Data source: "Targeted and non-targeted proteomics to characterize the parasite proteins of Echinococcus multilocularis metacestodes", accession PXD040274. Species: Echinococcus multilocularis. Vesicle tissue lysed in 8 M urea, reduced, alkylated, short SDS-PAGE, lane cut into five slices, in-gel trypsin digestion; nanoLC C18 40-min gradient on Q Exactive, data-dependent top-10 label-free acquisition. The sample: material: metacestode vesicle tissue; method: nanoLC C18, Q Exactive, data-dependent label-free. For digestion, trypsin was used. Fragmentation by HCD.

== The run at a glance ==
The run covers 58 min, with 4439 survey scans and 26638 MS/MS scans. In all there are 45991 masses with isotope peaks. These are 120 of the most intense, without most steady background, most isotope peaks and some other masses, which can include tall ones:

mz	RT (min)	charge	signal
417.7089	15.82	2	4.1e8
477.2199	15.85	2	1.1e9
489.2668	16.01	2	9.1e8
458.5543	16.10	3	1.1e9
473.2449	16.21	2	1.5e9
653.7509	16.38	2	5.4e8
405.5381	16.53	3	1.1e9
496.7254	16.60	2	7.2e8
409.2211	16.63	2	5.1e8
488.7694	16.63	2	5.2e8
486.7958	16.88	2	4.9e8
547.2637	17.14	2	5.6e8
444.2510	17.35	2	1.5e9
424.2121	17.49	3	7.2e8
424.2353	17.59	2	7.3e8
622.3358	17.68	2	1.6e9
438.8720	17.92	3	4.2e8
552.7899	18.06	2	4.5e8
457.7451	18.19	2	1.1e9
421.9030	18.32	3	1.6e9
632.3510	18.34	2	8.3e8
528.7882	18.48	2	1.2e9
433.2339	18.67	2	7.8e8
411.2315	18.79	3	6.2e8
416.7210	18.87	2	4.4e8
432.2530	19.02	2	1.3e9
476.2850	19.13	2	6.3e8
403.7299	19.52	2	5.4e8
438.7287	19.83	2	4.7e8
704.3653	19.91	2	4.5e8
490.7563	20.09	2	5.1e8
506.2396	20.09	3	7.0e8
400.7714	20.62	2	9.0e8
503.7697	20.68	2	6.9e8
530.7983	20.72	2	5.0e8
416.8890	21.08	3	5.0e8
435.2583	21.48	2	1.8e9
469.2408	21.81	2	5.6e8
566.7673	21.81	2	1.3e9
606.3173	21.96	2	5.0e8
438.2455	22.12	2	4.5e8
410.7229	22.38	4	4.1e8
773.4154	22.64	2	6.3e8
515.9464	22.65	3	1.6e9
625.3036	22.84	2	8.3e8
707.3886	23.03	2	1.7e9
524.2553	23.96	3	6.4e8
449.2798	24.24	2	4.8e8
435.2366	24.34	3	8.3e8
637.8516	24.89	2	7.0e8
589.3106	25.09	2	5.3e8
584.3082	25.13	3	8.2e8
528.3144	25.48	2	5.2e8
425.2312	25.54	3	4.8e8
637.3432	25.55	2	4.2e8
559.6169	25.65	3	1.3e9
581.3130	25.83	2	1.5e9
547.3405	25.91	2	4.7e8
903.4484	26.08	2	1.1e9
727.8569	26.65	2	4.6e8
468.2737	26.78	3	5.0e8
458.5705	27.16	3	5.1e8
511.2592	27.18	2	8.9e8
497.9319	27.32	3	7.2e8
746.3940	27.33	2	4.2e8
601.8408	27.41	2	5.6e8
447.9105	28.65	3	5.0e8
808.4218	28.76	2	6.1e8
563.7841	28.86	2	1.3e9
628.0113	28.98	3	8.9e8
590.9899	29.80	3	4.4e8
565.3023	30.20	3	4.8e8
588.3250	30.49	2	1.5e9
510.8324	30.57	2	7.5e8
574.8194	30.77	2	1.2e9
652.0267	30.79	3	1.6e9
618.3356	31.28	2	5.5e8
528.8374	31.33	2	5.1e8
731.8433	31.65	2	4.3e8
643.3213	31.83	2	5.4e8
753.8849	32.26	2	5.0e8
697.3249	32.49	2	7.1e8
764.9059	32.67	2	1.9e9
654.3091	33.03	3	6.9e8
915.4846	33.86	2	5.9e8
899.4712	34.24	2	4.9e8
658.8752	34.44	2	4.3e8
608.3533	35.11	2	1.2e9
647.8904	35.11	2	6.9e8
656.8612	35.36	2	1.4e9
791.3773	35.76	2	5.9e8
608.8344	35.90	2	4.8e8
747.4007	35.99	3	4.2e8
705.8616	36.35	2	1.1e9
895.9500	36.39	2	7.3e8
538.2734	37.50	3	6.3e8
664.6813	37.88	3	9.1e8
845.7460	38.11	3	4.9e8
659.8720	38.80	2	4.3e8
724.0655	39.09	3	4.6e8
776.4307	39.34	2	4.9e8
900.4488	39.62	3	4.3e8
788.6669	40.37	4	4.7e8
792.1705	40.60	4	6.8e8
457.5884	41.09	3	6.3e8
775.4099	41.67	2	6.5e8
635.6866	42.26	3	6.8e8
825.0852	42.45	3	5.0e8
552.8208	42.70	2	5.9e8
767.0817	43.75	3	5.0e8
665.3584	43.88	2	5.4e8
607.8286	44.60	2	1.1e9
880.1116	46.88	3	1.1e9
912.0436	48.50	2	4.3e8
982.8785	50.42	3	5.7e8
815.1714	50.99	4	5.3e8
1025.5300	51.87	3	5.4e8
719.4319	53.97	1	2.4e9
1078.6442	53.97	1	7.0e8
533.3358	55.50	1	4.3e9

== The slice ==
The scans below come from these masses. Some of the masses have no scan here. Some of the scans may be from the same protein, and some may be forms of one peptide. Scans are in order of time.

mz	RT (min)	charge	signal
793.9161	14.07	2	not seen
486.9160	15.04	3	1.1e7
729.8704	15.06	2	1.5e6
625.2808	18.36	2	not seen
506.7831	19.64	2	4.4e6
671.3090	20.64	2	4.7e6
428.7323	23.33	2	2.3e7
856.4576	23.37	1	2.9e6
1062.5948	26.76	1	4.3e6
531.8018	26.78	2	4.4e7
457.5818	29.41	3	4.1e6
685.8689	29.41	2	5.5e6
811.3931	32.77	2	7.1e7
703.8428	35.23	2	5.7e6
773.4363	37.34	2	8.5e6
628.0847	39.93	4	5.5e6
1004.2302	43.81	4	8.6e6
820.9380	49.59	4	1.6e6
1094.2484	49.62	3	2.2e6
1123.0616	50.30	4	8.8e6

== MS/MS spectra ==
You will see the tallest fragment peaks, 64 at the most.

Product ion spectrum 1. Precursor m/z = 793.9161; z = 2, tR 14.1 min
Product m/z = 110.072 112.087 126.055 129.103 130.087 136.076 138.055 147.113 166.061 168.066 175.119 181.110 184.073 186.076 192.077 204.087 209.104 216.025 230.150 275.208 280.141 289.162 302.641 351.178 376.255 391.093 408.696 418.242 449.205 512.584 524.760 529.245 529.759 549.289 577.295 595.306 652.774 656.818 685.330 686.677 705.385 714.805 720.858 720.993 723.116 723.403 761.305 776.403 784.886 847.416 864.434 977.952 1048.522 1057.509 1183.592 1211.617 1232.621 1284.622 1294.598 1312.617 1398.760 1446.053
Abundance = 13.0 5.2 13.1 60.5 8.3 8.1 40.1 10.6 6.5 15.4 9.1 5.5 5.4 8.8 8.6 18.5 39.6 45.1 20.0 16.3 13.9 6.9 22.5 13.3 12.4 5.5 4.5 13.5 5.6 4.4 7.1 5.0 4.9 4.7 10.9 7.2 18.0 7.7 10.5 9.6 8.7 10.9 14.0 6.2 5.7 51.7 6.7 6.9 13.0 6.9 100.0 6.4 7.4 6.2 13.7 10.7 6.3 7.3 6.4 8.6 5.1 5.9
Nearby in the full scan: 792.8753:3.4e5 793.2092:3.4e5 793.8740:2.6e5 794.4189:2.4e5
Labelled peaks: {"y1": 147.113, "y2": 275.208, "y3": 376.255, "y6": 723.403, "b2": 209.104, "b3": 280.141, "b4": 351.178, "b8": 864.434, "b10": 1048.522, "b10(2+)": 524.760, "b12": 1312.617, "b12(2+)": 656.818, "b13(2+)": 720.858, "y1-18": 129.103, "y1-17": 130.087, "y6-18": 705.385, "b8-17": 847.416, "a2": 181.110, "int(TK)": 230.150, "int(PSYT)": 449.205, "int(PSYTK)": 577.295, "H immonium": 110.072, "R-17 immonium": 112.087, "Y immonium": 136.076}
Top hit: AHAAIREDPSYTKK (confident, 99%)
Source protein: Large ribosomal subunit protein uL18 (EmuJ_000217700, A0A087W1E5)

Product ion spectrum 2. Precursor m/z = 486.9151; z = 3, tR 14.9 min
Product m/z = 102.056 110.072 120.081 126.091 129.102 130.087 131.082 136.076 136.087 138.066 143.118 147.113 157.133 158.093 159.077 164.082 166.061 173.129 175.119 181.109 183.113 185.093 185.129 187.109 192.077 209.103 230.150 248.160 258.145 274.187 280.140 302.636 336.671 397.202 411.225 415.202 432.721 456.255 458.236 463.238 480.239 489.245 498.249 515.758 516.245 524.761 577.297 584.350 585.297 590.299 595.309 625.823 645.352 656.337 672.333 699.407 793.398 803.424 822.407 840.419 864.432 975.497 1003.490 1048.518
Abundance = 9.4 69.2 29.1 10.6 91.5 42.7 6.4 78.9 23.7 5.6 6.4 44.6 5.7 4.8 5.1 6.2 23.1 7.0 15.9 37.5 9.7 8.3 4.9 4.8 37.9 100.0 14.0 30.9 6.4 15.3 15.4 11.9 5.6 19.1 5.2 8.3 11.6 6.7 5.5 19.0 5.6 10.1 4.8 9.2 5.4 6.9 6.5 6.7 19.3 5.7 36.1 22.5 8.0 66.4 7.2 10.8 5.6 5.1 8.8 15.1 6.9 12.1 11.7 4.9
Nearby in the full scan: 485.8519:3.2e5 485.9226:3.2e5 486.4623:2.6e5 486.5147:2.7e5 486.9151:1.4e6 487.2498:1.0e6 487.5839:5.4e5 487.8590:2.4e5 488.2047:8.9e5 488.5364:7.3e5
Relative to scan 1, the neutral mass is about 128.09 Da lighter. Recurring here: that scan's b2, b3, b8, b10, b10(2+) and y1. Moved by the same mass: scan 1's y3 to 248.160 (y2 here), y6 to 595.309 (y5 here).
Labelled peaks: {"y1": 147.113, "y2": 248.160, "y3": 411.225, "y5": 595.309, "y10(2+)": 590.299, "y11(2+)": 625.823, "y12(3+)": 463.238, "b2": 209.103, "b3": 280.140, "b8": 864.432, "b8(2+)": 432.721, "b10": 1048.518, "b10(2+)": 524.761, "y1-18": 129.102, "y1-17": 130.087, "y2-18": 230.150, "y5-18": 577.297, "b10-18(2+)": 515.758, "b10-17(2+)": 516.245, "a2": 181.109, "int(AI-28)": 157.133, "int(PS)": 185.093, "int(AI)": 185.129, "E immonium": 102.056, "H immonium": 110.072, "Y immonium": 136.076}
Top hit: AHAAIREDPSYTK (confident, 99%)
Source protein: Large ribosomal subunit protein uL18 (EmuJ_000217700, A0A087W1E5)

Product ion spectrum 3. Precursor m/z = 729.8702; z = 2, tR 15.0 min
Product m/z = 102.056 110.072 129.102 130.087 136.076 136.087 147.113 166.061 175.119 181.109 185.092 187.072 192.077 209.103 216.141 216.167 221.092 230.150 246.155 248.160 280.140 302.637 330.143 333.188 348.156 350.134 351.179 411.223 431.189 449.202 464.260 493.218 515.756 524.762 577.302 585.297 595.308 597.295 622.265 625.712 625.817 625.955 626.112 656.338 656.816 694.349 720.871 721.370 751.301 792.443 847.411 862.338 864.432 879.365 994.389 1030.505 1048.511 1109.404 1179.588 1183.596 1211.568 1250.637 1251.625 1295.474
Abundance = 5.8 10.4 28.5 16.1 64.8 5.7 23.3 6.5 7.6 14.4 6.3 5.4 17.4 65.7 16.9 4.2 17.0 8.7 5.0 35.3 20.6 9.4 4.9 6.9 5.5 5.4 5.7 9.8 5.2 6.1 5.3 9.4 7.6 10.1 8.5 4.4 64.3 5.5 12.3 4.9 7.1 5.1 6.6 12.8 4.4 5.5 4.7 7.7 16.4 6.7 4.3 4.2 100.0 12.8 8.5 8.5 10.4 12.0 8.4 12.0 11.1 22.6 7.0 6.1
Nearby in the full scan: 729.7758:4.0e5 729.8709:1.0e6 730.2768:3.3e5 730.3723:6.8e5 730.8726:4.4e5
Same neutral mass as scan 2, at another charge and at about the same time. Recurring here: that scan's b8, b10, b10(2+), y1, y2, y3, y5 and y11(2+).
Labelled peaks: {"y1": 147.113, "y2": 248.160, "y3": 411.223, "y5": 595.308, "y10": 1179.588, "y11": 1250.637, "y11(2+)": 625.817, "y12(2+)": 694.349, "b2": 209.103, "b3": 280.140, "b4": 351.179, "b5": 464.260, "b8": 864.432, "b10": 1048.511, "b10(2+)": 524.762, "b11": 1211.568, "b12(2+)": 656.816, "y1-18": 129.102, "y1-17": 130.087, "y2-18": 230.150, "y5-18": 577.302, "b8-17": 847.411, "b10-18": 1030.505, "b10-18(2+)": 515.756, "b11-18(2+)": 597.295, "a2": 181.109, "precursor-18(2+)": 720.871, "int(PS)": 185.092, "int(PSY-18)": 330.143, "int(PSY)": 348.156, "int(PSYT)": 449.202, "E immonium": 102.056, "H immonium": 110.072, "Y immonium": 136.076, "precursor-18(2+) M+1": 721.370}
Top hit: AHAAIREDPSYTK (confident, 99%)
Source protein: Large ribosomal subunit protein uL18 (EmuJ_000217700, A0A087W1E5)
Probably mixed in: YGEDDQEEC(cam)SAR, 2+, precursor 729.77. Ions: y1 175.119, b2 221.092, y2 246.155, y3 333.188, b3 350.134, y4 493.218, y5 622.265, y6 751.301, y7 879.365, y8 994.389, y11 1295.474

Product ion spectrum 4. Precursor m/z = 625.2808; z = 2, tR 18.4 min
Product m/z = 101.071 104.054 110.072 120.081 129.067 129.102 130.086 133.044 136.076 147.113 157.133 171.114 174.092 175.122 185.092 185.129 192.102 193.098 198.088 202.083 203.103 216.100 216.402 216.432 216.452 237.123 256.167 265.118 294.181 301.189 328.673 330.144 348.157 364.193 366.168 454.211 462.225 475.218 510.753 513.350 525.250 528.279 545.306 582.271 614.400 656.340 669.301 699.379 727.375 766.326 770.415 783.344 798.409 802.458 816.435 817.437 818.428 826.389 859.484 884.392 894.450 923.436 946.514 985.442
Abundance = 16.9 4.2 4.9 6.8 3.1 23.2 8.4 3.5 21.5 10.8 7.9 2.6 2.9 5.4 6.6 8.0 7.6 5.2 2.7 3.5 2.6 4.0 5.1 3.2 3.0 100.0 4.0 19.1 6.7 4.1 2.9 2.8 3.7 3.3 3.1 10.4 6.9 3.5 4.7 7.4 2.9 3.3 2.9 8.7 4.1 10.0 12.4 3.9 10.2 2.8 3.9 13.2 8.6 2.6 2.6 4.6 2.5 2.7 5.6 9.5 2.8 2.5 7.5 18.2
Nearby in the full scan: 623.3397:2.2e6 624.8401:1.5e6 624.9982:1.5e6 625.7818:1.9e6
Labelled peaks: {"y1": 147.113, "y2": 294.181, "y3": 454.211, "y4": 525.250, "y5": 582.271, "y6": 669.301, "y7": 783.344, "y8": 884.392, "y9": 985.442, "b2": 265.118, "b3": 366.168, "y1-18": 129.102, "y1-17": 130.086, "b3-18": 348.157, "a2": 237.123, "int(GA-28)": 101.071, "int(GA)": 129.067, "int(TT-18)": 185.092, "int(TN-18)": 198.088, "int(NS)": 202.083, "int(TT)": 203.103, "int(TN)": 216.100, "F immonium": 120.081, "C(cam) immonium": 133.044, "Y immonium": 136.076}
Top hit: TYTTNSGAC(cam)FK (confident, 99%)
Source protein: phosphoglucomutase (alpha-D-glucose-1,6-bisphosphate-dependent) (EmuJ_000943900, A0A068YB15)
Probably mixed in: RLEEQAAQSGGMTPIRK, 3+, precursor 624.66. Ions: y4 513.350, b4 528.279, y5 614.400, b5 656.340, b6 727.375, b7 798.409, y7 802.458, y8 859.484, y9 946.514

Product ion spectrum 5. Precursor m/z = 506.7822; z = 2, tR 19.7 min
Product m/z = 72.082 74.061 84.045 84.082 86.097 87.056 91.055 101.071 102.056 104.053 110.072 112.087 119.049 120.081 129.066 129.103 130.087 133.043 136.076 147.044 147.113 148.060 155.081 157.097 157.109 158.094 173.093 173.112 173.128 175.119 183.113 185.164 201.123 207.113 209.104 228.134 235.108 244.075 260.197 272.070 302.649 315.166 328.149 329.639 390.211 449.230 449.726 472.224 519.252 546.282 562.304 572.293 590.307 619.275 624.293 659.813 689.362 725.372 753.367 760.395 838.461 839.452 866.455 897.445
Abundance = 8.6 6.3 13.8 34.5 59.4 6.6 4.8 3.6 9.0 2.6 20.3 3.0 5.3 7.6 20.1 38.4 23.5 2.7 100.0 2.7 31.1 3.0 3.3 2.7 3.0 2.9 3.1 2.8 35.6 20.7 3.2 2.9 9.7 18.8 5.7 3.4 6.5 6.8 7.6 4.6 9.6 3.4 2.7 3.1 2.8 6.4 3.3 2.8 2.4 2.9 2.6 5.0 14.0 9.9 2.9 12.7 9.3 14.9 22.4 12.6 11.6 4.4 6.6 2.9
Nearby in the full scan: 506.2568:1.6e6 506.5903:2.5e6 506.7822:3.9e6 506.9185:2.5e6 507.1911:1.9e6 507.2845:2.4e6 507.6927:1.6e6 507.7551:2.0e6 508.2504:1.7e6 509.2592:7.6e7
Labelled peaks: {"y1": 147.113, "y2": 260.197, "b5": 590.307, "b6": 753.367, "b7": 866.455, "y1-18": 129.103, "y1-17": 130.087, "b4-17": 472.224, "b5-18": 572.293, "a6": 725.372, "a7": 838.461, "T immonium": 74.061, "Q-17 immonium": 84.045, "K-17 immonium": 84.082, "L/I immonium": 86.097, "Q immonium": 101.071, "R-17 immonium": 112.087, "F immonium": 120.081, "Y immonium": 136.076}
Top hit: RQFGTYLK (fairly confident, 90%)
Source protein: Large ribosomal subunit protein uL18 (EmuJ_000217700, A0A087W1E5)

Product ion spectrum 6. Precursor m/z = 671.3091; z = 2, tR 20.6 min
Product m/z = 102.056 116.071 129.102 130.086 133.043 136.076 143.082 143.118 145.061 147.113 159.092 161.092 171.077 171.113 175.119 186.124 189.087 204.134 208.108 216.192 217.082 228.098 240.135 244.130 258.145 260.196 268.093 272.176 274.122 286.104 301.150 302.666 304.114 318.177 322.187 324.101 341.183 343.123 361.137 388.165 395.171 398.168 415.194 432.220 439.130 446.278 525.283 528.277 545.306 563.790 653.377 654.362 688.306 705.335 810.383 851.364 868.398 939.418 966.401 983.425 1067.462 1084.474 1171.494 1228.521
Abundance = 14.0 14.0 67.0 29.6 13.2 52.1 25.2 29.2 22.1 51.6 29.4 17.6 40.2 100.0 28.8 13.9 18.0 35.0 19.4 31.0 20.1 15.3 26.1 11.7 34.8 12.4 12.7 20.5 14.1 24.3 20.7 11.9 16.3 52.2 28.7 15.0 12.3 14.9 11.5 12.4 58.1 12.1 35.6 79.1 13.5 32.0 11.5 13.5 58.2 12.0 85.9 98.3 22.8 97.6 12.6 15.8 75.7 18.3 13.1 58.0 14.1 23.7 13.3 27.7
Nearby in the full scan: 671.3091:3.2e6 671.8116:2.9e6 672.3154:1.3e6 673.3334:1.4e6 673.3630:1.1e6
Labelled peaks: {"y1": 147.113, "y2": 204.134, "y3": 318.177, "y4": 432.220, "y5": 545.306, "y6": 705.335, "y7": 868.398, "y8": 983.425, "y9": 1084.474, "y11": 1228.521, "b2": 171.113, "b3": 258.145, "y1-18": 129.102, "y1-17": 130.086, "y2-18": 186.124, "y3-17": 301.150, "y4-17": 415.194, "y5-17": 528.277, "y6-17": 688.306, "y7-17": 851.364, "y8-17": 966.401, "b3-18": 240.135, "b4-18": 341.183, "a2": 143.118, "int(GS)": 145.061, "int(ST-28)": 161.092, "int(ST-18)": 171.077, "int(ST)": 189.087, "int(TD)": 217.082, "int(C(cam)L)": 274.122, "int(STD-18)": 286.104, "int(STD)": 304.114, "int(YC(cam))": 324.101, "int(GSTD)": 361.137, "int(C(cam)LN)": 388.165, "int(DYC(cam))": 439.130, "C(cam) immonium": 133.043, "Y immonium": 136.076}
Top hit: LGSTDYC(cam)LNNGK (confident, 99%)
Source protein: phosphoglucomutase (alpha-D-glucose-1,6-bisphosphate-dependent) (EmuJ_000943900, A0A068YB15)

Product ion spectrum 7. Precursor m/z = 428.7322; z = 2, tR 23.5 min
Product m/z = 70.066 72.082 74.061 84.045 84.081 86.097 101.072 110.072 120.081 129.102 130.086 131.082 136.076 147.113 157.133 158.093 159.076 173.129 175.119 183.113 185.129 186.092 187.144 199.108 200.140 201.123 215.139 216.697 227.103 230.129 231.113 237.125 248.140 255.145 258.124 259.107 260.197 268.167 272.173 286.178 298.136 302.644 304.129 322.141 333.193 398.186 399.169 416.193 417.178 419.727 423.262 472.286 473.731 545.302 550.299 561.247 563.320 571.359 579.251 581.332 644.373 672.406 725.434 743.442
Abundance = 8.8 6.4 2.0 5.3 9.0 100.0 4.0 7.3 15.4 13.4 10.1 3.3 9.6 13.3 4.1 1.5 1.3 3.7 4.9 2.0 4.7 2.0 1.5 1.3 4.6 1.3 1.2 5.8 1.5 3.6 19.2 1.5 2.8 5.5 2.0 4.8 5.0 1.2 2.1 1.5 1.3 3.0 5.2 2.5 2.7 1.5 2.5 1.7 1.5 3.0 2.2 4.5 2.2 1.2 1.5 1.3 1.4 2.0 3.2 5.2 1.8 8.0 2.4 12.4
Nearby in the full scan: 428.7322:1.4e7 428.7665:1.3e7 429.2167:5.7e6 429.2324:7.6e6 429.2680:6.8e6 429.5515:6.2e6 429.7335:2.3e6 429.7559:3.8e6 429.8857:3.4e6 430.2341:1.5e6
Labelled peaks: {"y1": 147.113, "y2": 260.197, "y3": 423.262, "y5": 581.332, "y1-18": 129.102, "y1-17": 130.086, "y5-18": 563.320, "b2-18": 258.124, "b2-17": 259.107, "b4-18": 416.193, "b4-17": 417.178, "b5-18": 579.251, "a1": 101.072, "a2": 248.140, "precursor-18(2+)": 419.727, "int(GT-28)": 131.082, "int(GT)": 159.076, "int(GTY-18)": 304.129, "int(GTY)": 322.141, "T immonium": 74.061, "Q-17 immonium": 84.045, "K-17 immonium": 84.081, "L/I immonium": 86.097, "F immonium": 120.081, "Y immonium": 136.076}
Top hit: QFGTYLK (confident, 98%)
Source protein: Large ribosomal subunit protein uL18 (EmuJ_000217700, A0A087W1E5)

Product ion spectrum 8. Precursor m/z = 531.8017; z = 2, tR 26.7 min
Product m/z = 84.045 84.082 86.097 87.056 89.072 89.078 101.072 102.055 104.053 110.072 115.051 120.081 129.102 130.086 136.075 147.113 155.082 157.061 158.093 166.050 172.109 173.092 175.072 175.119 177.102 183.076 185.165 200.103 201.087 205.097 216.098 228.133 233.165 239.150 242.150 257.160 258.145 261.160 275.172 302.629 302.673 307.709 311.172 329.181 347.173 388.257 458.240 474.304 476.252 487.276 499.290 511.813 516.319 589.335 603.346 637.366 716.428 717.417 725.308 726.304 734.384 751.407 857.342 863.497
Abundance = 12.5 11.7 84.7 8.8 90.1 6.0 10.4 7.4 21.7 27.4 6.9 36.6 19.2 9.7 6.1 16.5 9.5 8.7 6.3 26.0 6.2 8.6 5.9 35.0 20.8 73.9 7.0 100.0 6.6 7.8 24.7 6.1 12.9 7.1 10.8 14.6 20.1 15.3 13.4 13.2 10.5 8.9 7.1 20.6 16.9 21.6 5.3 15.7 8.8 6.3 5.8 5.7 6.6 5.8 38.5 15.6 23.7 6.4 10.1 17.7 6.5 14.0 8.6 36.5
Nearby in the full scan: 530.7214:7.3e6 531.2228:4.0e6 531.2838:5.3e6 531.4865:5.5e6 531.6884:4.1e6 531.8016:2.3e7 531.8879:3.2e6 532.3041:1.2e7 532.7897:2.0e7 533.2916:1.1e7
Labelled peaks: {"y1": 147.113, "y2": 275.172, "y3": 388.257, "y4": 516.319, "y5": 603.346, "y6": 716.428, "y7": 863.497, "b2": 200.103, "b3": 347.173, "y1-18": 129.102, "y1-17": 130.086, "y2-18": 257.160, "y2-17": 258.145, "y4-17": 499.290, "y8-18(2+)": 487.276, "b2-17": 183.076, "a2": 172.109, "int(SQ)": 216.098, "int(FL-28)": 233.165, "int(QL)": 242.150, "int(FL)": 261.160, "int(LSQ-18)": 311.172, "int(LSQ)": 329.181, "int(QFLS)": 476.252, "Q-17 immonium": 84.045, "K-17 immonium": 84.082, "L/I immonium": 86.097, "Q immonium": 101.072, "F immonium": 120.081}
Top hit: AQFLSQLQK (confident, 99%)
Source protein: Large ribosomal subunit protein uL18 (EmuJ_000217700, A0A087W1E5)

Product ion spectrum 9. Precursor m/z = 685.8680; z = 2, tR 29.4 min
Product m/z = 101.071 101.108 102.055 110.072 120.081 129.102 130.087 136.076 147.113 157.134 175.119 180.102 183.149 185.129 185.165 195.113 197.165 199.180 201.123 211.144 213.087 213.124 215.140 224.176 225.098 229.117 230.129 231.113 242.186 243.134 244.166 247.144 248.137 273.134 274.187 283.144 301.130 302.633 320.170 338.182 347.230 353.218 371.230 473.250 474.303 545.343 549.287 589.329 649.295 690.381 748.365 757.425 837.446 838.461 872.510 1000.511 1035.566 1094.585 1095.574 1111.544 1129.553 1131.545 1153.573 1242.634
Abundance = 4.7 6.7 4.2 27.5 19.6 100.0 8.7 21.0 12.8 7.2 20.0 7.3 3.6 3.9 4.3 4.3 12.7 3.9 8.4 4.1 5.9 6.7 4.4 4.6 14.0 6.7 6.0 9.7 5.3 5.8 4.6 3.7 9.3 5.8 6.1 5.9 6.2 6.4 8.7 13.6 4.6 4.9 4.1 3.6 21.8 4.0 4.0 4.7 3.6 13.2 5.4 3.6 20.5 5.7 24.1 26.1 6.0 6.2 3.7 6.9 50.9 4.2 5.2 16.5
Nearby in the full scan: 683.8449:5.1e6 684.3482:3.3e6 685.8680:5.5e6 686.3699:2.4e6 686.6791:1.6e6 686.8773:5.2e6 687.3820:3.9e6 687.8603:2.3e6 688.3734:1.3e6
Labelled peaks: {"y1": 175.119, "y2": 274.187, "y4": 474.303, "y5": 589.329, "y6": 690.381, "y7": 837.446, "y8": 1000.511, "y9": 1129.553, "y10": 1242.634, "b2": 242.186, "b3": 371.230, "b9(2+)": 549.287, "y9-18": 1111.544, "b2-18": 224.176, "b3-18": 353.218, "a1": 101.108, "E immonium": 102.055, "F immonium": 120.081, "Y immonium": 136.076}
Top hit: KIEYFTDSIVR (confident, 99%)
Source protein: Transmembrane emp24 domain containing protein (EmuJ_000544600, A0A068Y094)

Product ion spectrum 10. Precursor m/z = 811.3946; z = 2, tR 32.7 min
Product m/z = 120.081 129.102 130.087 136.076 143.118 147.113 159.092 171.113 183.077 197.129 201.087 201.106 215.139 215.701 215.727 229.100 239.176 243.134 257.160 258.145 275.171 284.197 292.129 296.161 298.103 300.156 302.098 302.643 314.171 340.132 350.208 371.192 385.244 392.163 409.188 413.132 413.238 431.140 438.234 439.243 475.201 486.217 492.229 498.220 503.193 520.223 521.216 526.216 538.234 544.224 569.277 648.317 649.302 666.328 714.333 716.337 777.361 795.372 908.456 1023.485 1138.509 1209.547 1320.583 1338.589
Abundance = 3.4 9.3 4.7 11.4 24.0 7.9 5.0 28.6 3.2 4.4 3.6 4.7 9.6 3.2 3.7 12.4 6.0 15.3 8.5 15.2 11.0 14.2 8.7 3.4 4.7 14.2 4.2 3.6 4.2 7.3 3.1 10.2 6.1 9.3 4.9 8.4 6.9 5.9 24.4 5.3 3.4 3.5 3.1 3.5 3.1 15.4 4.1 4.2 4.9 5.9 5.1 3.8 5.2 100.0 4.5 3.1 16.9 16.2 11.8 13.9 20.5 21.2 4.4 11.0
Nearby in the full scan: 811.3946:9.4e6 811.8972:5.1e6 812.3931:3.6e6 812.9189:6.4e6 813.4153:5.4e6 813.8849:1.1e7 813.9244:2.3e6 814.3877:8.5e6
Labelled peaks: {"y1": 147.113, "y2": 275.171, "y3": 438.234, "y4": 569.277, "y5": 666.328, "y6": 795.372, "y7": 908.456, "y8": 1023.485, "y9": 1138.509, "y10": 1209.547, "y11": 1338.589, "b2": 171.113, "b3": 284.197, "b4": 413.238, "b7": 714.333, "y1-18": 129.102, "y1-17": 130.087, "y2-18": 257.160, "y2-17": 258.145, "y5-17": 649.302, "y6-18": 777.361, "y11-18": 1320.583, "a2": 143.118, "a4": 385.244, "int(EA-18)": 183.077, "int(EA)": 201.087, "int(PM-28)": 201.106, "int(IE-28)": 215.139, "int(PM)": 229.100, "int(IE)": 243.134, "int(YQ)": 292.129, "int(IEA-18)": 296.161, "int(GIE)": 300.156, "int(ADD)": 302.098, "int(IEA)": 314.171, "int(GIEA)": 371.192, "int(PMY)": 392.163, "int(EADD)": 431.140, "int(PMYQ)": 520.223, "Y immonium": 136.076}
Top hit: LGIEADDIEPMYQK (confident, 99%)
Source protein: Large ribosomal subunit protein uL18 (EmuJ_000217700, A0A087W1E5)

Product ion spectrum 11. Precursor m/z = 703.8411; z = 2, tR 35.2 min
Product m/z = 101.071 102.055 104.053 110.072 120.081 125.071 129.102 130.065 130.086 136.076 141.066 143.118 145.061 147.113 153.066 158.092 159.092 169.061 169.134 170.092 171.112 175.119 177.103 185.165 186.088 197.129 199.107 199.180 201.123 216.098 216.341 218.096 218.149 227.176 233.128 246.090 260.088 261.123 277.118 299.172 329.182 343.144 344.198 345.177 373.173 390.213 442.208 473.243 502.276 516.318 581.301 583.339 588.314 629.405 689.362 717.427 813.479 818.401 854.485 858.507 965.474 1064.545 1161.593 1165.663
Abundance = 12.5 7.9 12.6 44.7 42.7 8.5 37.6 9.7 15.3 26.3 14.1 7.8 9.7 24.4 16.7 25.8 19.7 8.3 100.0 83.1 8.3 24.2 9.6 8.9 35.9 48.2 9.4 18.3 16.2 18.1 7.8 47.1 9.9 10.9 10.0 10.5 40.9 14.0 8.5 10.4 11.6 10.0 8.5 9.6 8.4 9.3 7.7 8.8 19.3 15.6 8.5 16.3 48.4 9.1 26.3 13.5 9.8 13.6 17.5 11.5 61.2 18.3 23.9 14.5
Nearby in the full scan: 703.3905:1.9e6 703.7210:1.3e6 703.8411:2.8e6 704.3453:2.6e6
Labelled peaks: {"y1": 147.113, "y3": 390.213, "y5": 588.314, "y6": 689.362, "y7": 818.401, "y8": 965.474, "y9": 1064.545, "y10": 1161.593, "y10(2+)": 581.301, "b2": 246.090, "b3": 343.144, "b4": 442.208, "y1-18": 129.102, "y1-17": 130.086, "a2": 218.096, "int(PVF)": 344.198, "int(PVFE)": 473.243, "E immonium": 102.055, "M immonium": 104.053, "F immonium": 120.081, "W immonium": 159.092}
Top hit: NMPVFETPTGWK (confident, 99%)
Source protein: phosphoglucomutase (alpha-D-glucose-1,6-bisphosphate-dependent) (EmuJ_000943900, A0A068YB15)
Probably mixed in: SGDIVLVHSAGGGVGTAIGQLAK, 3+, precursor 703.06. Ions: b2 145.061, y2 218.149, b3 260.088, b4 373.173, y5 516.318, y9 858.507

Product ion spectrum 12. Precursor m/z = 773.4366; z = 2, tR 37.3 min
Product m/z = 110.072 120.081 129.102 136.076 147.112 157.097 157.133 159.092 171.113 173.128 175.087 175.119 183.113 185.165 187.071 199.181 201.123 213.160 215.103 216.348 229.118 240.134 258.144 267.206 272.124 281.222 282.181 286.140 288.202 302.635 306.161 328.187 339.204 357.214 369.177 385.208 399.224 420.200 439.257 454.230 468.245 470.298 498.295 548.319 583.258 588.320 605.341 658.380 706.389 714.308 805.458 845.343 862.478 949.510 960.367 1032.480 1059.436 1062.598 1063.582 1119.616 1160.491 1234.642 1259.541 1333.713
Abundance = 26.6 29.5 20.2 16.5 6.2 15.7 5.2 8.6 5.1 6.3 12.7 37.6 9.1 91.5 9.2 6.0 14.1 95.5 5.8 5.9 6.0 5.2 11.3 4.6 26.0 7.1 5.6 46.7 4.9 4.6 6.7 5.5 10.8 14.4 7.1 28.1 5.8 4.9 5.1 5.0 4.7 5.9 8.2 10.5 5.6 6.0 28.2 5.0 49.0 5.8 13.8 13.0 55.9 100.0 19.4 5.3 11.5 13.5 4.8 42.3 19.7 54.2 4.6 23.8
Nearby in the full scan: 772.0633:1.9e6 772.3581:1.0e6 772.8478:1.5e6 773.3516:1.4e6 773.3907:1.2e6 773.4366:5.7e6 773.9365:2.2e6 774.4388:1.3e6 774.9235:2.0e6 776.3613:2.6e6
Labelled peaks: {"y1": 175.119, "y2": 288.202, "y4": 548.319, "y5": 605.341, "y6": 706.389, "y7": 805.458, "y8": 862.478, "y9": 949.510, "y10": 1062.598, "y11": 1119.616, "y12": 1234.642, "y13": 1333.713, "b2": 213.160, "y5-17": 588.320, "a2": 185.165, "int(GV-28)": 129.102, "int(GV)": 157.097, "int(GL)": 171.113, "int(LS-28)": 173.128, "int(LS-18)": 183.113, "int(LS)": 201.123, "int(VD)": 215.103, "int(GLS-18)": 240.134, "int(GLS)": 258.144, "int(VDG)": 272.124, "int(DGL)": 286.140, "int(LVD)": 328.187, "int(LSGV)": 357.214, "int(LVDG)": 385.208, "Y immonium": 136.076}
Top hit: VLVDGLSGVTGPYIR (confident, 99%)
Source protein: phosphoglucomutase (alpha-D-glucose-1,6-bisphosphate-dependent) (EmuJ_000943900, A0A068YB15)

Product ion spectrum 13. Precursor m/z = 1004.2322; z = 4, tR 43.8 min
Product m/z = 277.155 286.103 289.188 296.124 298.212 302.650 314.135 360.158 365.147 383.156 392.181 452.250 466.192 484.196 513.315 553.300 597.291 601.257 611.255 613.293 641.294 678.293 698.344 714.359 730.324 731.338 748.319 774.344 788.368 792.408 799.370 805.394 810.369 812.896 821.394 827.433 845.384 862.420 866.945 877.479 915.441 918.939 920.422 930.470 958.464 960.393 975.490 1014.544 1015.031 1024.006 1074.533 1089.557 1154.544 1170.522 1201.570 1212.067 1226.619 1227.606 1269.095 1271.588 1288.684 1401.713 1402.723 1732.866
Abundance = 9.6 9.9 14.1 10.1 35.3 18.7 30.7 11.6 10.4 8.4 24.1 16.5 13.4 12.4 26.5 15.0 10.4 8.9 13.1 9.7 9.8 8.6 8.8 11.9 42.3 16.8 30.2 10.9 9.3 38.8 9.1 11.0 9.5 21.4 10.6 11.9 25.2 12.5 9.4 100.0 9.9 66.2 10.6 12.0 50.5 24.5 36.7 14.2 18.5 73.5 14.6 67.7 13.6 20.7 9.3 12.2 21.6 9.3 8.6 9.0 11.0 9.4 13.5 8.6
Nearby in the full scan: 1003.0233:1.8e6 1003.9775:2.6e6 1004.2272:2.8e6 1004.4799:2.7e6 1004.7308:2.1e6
Labelled peaks: {"y3": 289.188, "y4": 452.250, "y5": 553.300, "y5(2+)": 277.155, "y8": 877.479, "y10": 1089.557, "y11": 1226.619, "y15(2+)": 812.896, "y17(2+)": 918.939, "y19(2+)": 1024.006, "y20(2+)": 1074.533, "y21(2+)": 1154.544, "y22(2+)": 1212.067, "b3": 298.212, "b7": 805.394, "b8": 862.420, "b9": 975.490, "b6-17": 641.294, "b7-17": 788.368, "b8-17": 845.384, "b9-17": 958.464, "b12-17": 1271.588, "int(PES-18)": 296.124, "int(PES)": 314.135, "int(LMD)": 360.158, "int(PDFGGH)": 611.255}
Top hit: ALLMDNFGLPESSTLDC(cam)TPLPDFGGHHPDPNLTYAAK isolated at M+2 (fairly confident, 90%)
Source protein: phosphoglucomutase (alpha-D-glucose-1,6-bisphosphate-dependent) (EmuJ_000943900, A0A068YB15)

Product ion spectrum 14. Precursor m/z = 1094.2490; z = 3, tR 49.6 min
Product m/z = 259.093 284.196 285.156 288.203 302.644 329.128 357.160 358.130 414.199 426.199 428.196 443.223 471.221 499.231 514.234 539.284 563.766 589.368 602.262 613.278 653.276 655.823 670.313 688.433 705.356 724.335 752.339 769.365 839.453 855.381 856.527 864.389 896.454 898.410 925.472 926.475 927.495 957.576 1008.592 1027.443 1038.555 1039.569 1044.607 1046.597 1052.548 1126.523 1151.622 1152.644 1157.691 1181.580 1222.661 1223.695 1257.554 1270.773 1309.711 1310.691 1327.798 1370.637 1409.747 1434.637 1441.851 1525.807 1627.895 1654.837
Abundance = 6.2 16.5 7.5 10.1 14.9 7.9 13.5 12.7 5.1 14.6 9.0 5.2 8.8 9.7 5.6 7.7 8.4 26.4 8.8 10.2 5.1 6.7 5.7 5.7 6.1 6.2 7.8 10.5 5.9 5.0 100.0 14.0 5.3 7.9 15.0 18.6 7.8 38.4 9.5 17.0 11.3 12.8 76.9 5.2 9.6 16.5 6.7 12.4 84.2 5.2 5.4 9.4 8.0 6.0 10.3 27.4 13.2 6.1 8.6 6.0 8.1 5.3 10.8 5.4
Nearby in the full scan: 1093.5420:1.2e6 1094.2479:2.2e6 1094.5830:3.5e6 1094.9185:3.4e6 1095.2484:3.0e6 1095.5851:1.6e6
Labelled peaks: {"y2": 288.203, "y5": 589.368, "y6": 688.433, "y8": 856.527, "y9": 957.576, "y10": 1044.607, "y11": 1157.691, "y12": 1270.773, "y13": 1327.798, "y14": 1441.851, "y16": 1627.895, "b3": 284.196, "b9": 896.454, "b11": 1052.548, "int(EE)": 259.093, "int(NGI)": 285.156, "int(PVC(cam))": 357.160, "int(IGEN)": 414.199, "int(PVC(cam)A)": 428.196, "int(PVC(cam)AA)": 499.231, "int(PVC(cam)AAN)": 613.278}
Top hit: AIVPVC(cam)AANGVEEVMIGENGILSTPAVSTIIR (fairly confident, 90%)
Source protein: phosphoglucomutase (alpha-D-glucose-1,6-bisphosphate-dependent) (EmuJ_000943900, A0A068YB15)

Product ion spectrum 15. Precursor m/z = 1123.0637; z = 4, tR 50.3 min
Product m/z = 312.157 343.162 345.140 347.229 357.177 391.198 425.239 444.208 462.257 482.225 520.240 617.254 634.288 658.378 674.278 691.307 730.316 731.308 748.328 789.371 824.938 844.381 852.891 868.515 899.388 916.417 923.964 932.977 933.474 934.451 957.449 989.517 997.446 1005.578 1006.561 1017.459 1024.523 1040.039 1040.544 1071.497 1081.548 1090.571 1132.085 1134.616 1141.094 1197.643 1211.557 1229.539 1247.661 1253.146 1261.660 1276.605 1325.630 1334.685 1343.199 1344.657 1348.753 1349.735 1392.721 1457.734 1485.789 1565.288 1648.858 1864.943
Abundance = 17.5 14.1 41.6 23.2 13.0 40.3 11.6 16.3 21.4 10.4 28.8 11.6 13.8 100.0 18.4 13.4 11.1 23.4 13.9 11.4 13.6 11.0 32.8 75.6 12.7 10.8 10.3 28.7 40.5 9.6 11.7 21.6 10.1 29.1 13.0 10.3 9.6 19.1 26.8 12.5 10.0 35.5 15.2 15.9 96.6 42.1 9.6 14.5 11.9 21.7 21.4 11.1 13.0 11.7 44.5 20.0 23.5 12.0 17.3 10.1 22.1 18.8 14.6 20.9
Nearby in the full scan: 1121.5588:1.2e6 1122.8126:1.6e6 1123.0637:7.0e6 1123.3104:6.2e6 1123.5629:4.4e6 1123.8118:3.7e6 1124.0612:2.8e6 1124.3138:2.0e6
Labelled peaks: {"y3": 347.229, "y4": 462.257, "y6": 658.378, "y8": 868.515, "y9": 1005.578, "y10": 1134.616, "y12": 1348.753, "y14": 1648.858, "y14(2+)": 824.938, "y16": 1864.943, "y16(2+)": 932.977, "y17(2+)": 989.517, "y18(2+)": 1040.039, "y19(2+)": 1090.571, "y20(2+)": 1141.094, "y21(2+)": 1197.643, "y22(2+)": 1261.660, "y23(2+)": 1343.199, "y24(2+)": 1392.721, "b3": 391.198, "b4": 520.240, "b5": 634.288, "b6": 691.307, "b7": 748.328, "b9": 916.417, "b10": 1017.459, "y16-18(2+)": 923.964, "y20-18(2+)": 1132.085, "y22-17(2+)": 1253.146, "y23-17(2+)": 1334.685, "b5-17": 617.254, "b6-17": 674.278, "b7-18": 730.316, "b7-17": 731.308, "b9-17": 899.388, "b12-18": 1229.539, "int(PVD)": 312.157, "int(NEV)": 343.162, "int(TNE)": 345.140, "int(NIE)": 357.177, "int(LPVD)": 425.239, "int(TNEV)": 444.208, "y16(2+) M+1": 933.474, "y18(2+) M+1": 1040.544}
Top hit: YNIENGGPATETITNEVYQITTTISEYHTLEHPLPVDLSK isolated at M+1 (fairly confident, 95%)
Source protein: phosphoglucomutase (alpha-D-glucose-1,6-bisphosphate-dependent) (EmuJ_000943900, A0A068YB15)

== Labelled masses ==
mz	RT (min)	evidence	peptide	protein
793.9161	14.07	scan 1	AHAAIREDPSYTKK	Large ribosomal subunit protein uL18 (A0A087W1E5)
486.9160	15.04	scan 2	AHAAIREDPSYTK	Large ribosomal subunit protein uL18 (A0A087W1E5)
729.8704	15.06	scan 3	AHAAIREDPSYTK	Large ribosomal subunit protein uL18 (A0A087W1E5)
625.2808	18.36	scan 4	TYTTNSGAC(cam)FK	phosphoglucomutase (alpha-D-glucose-1,6-bisphosphate-dependent) (A0A068YB15)
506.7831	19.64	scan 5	RQFGTYLK	Large ribosomal subunit protein uL18 (A0A087W1E5)
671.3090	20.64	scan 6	LGSTDYC(cam)LNNGK	phosphoglucomutase (alpha-D-glucose-1,6-bisphosphate-dependent) (A0A068YB15)
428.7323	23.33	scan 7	QFGTYLK	Large ribosomal subunit protein uL18 (A0A087W1E5)
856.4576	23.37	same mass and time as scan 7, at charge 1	QFGTYLK	Large ribosomal subunit protein uL18 (A0A087W1E5)
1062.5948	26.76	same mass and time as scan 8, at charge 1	AQFLSQLQK	Large ribosomal subunit protein uL18 (A0A087W1E5)
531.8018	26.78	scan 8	AQFLSQLQK	Large ribosomal subunit protein uL18 (A0A087W1E5)
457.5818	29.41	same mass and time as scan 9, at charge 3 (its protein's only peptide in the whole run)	KIEYFTDSIVR	Transmembrane emp24 domain containing protein (A0A068Y094) (rests on one peptide)
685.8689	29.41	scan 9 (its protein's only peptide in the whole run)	KIEYFTDSIVR	Transmembrane emp24 domain containing protein (A0A068Y094) (rests on one peptide)
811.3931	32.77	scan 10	LGIEADDIEPMYQK	Large ribosomal subunit protein uL18 (A0A087W1E5)
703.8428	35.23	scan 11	NMPVFETPTGWK	phosphoglucomutase (alpha-D-glucose-1,6-bisphosphate-dependent) (A0A068YB15)
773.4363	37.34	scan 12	VLVDGLSGVTGPYIR	phosphoglucomutase (alpha-D-glucose-1,6-bisphosphate-dependent) (A0A068YB15)
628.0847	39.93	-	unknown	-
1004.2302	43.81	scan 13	ALLMDNFGLPESSTLDC(cam)TPLPDFGGHHPDPNLTYAAK isolated at M+2	phosphoglucomutase (alpha-D-glucose-1,6-bisphosphate-dependent) (A0A068YB15)
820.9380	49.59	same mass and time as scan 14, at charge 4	AIVPVC(cam)AANGVEEVMIGENGILSTPAVSTIIR	phosphoglucomutase (alpha-D-glucose-1,6-bisphosphate-dependent) (A0A068YB15)
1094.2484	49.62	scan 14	AIVPVC(cam)AANGVEEVMIGENGILSTPAVSTIIR	phosphoglucomutase (alpha-D-glucose-1,6-bisphosphate-dependent) (A0A068YB15)
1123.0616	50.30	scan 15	YNIENGGPATETITNEVYQITTTISEYHTLEHPLPVDLSK isolated at M+1	phosphoglucomutase (alpha-D-glucose-1,6-bisphosphate-dependent) (A0A068YB15)

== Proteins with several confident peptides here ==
- Scans 1, 2, 3, 5, 7, 8 and 10: 6 peptides of Large ribosomal subunit protein uL18 (EmuJ_000217700, A0A087W1E5). These scans cover residues 220-255 and 284-292 of its 299 residues.
- Scans 4, 6, 11, 12, 13, 14 and 15: 7 peptides of phosphoglucomutase (alpha-D-glucose-1,6-bisphosphate-dependent) (EmuJ_000943900, A0A068YB15). These scans cover residues 78-109, 136-187, 228-279, 358-369 and 472-482 of its 577 residues.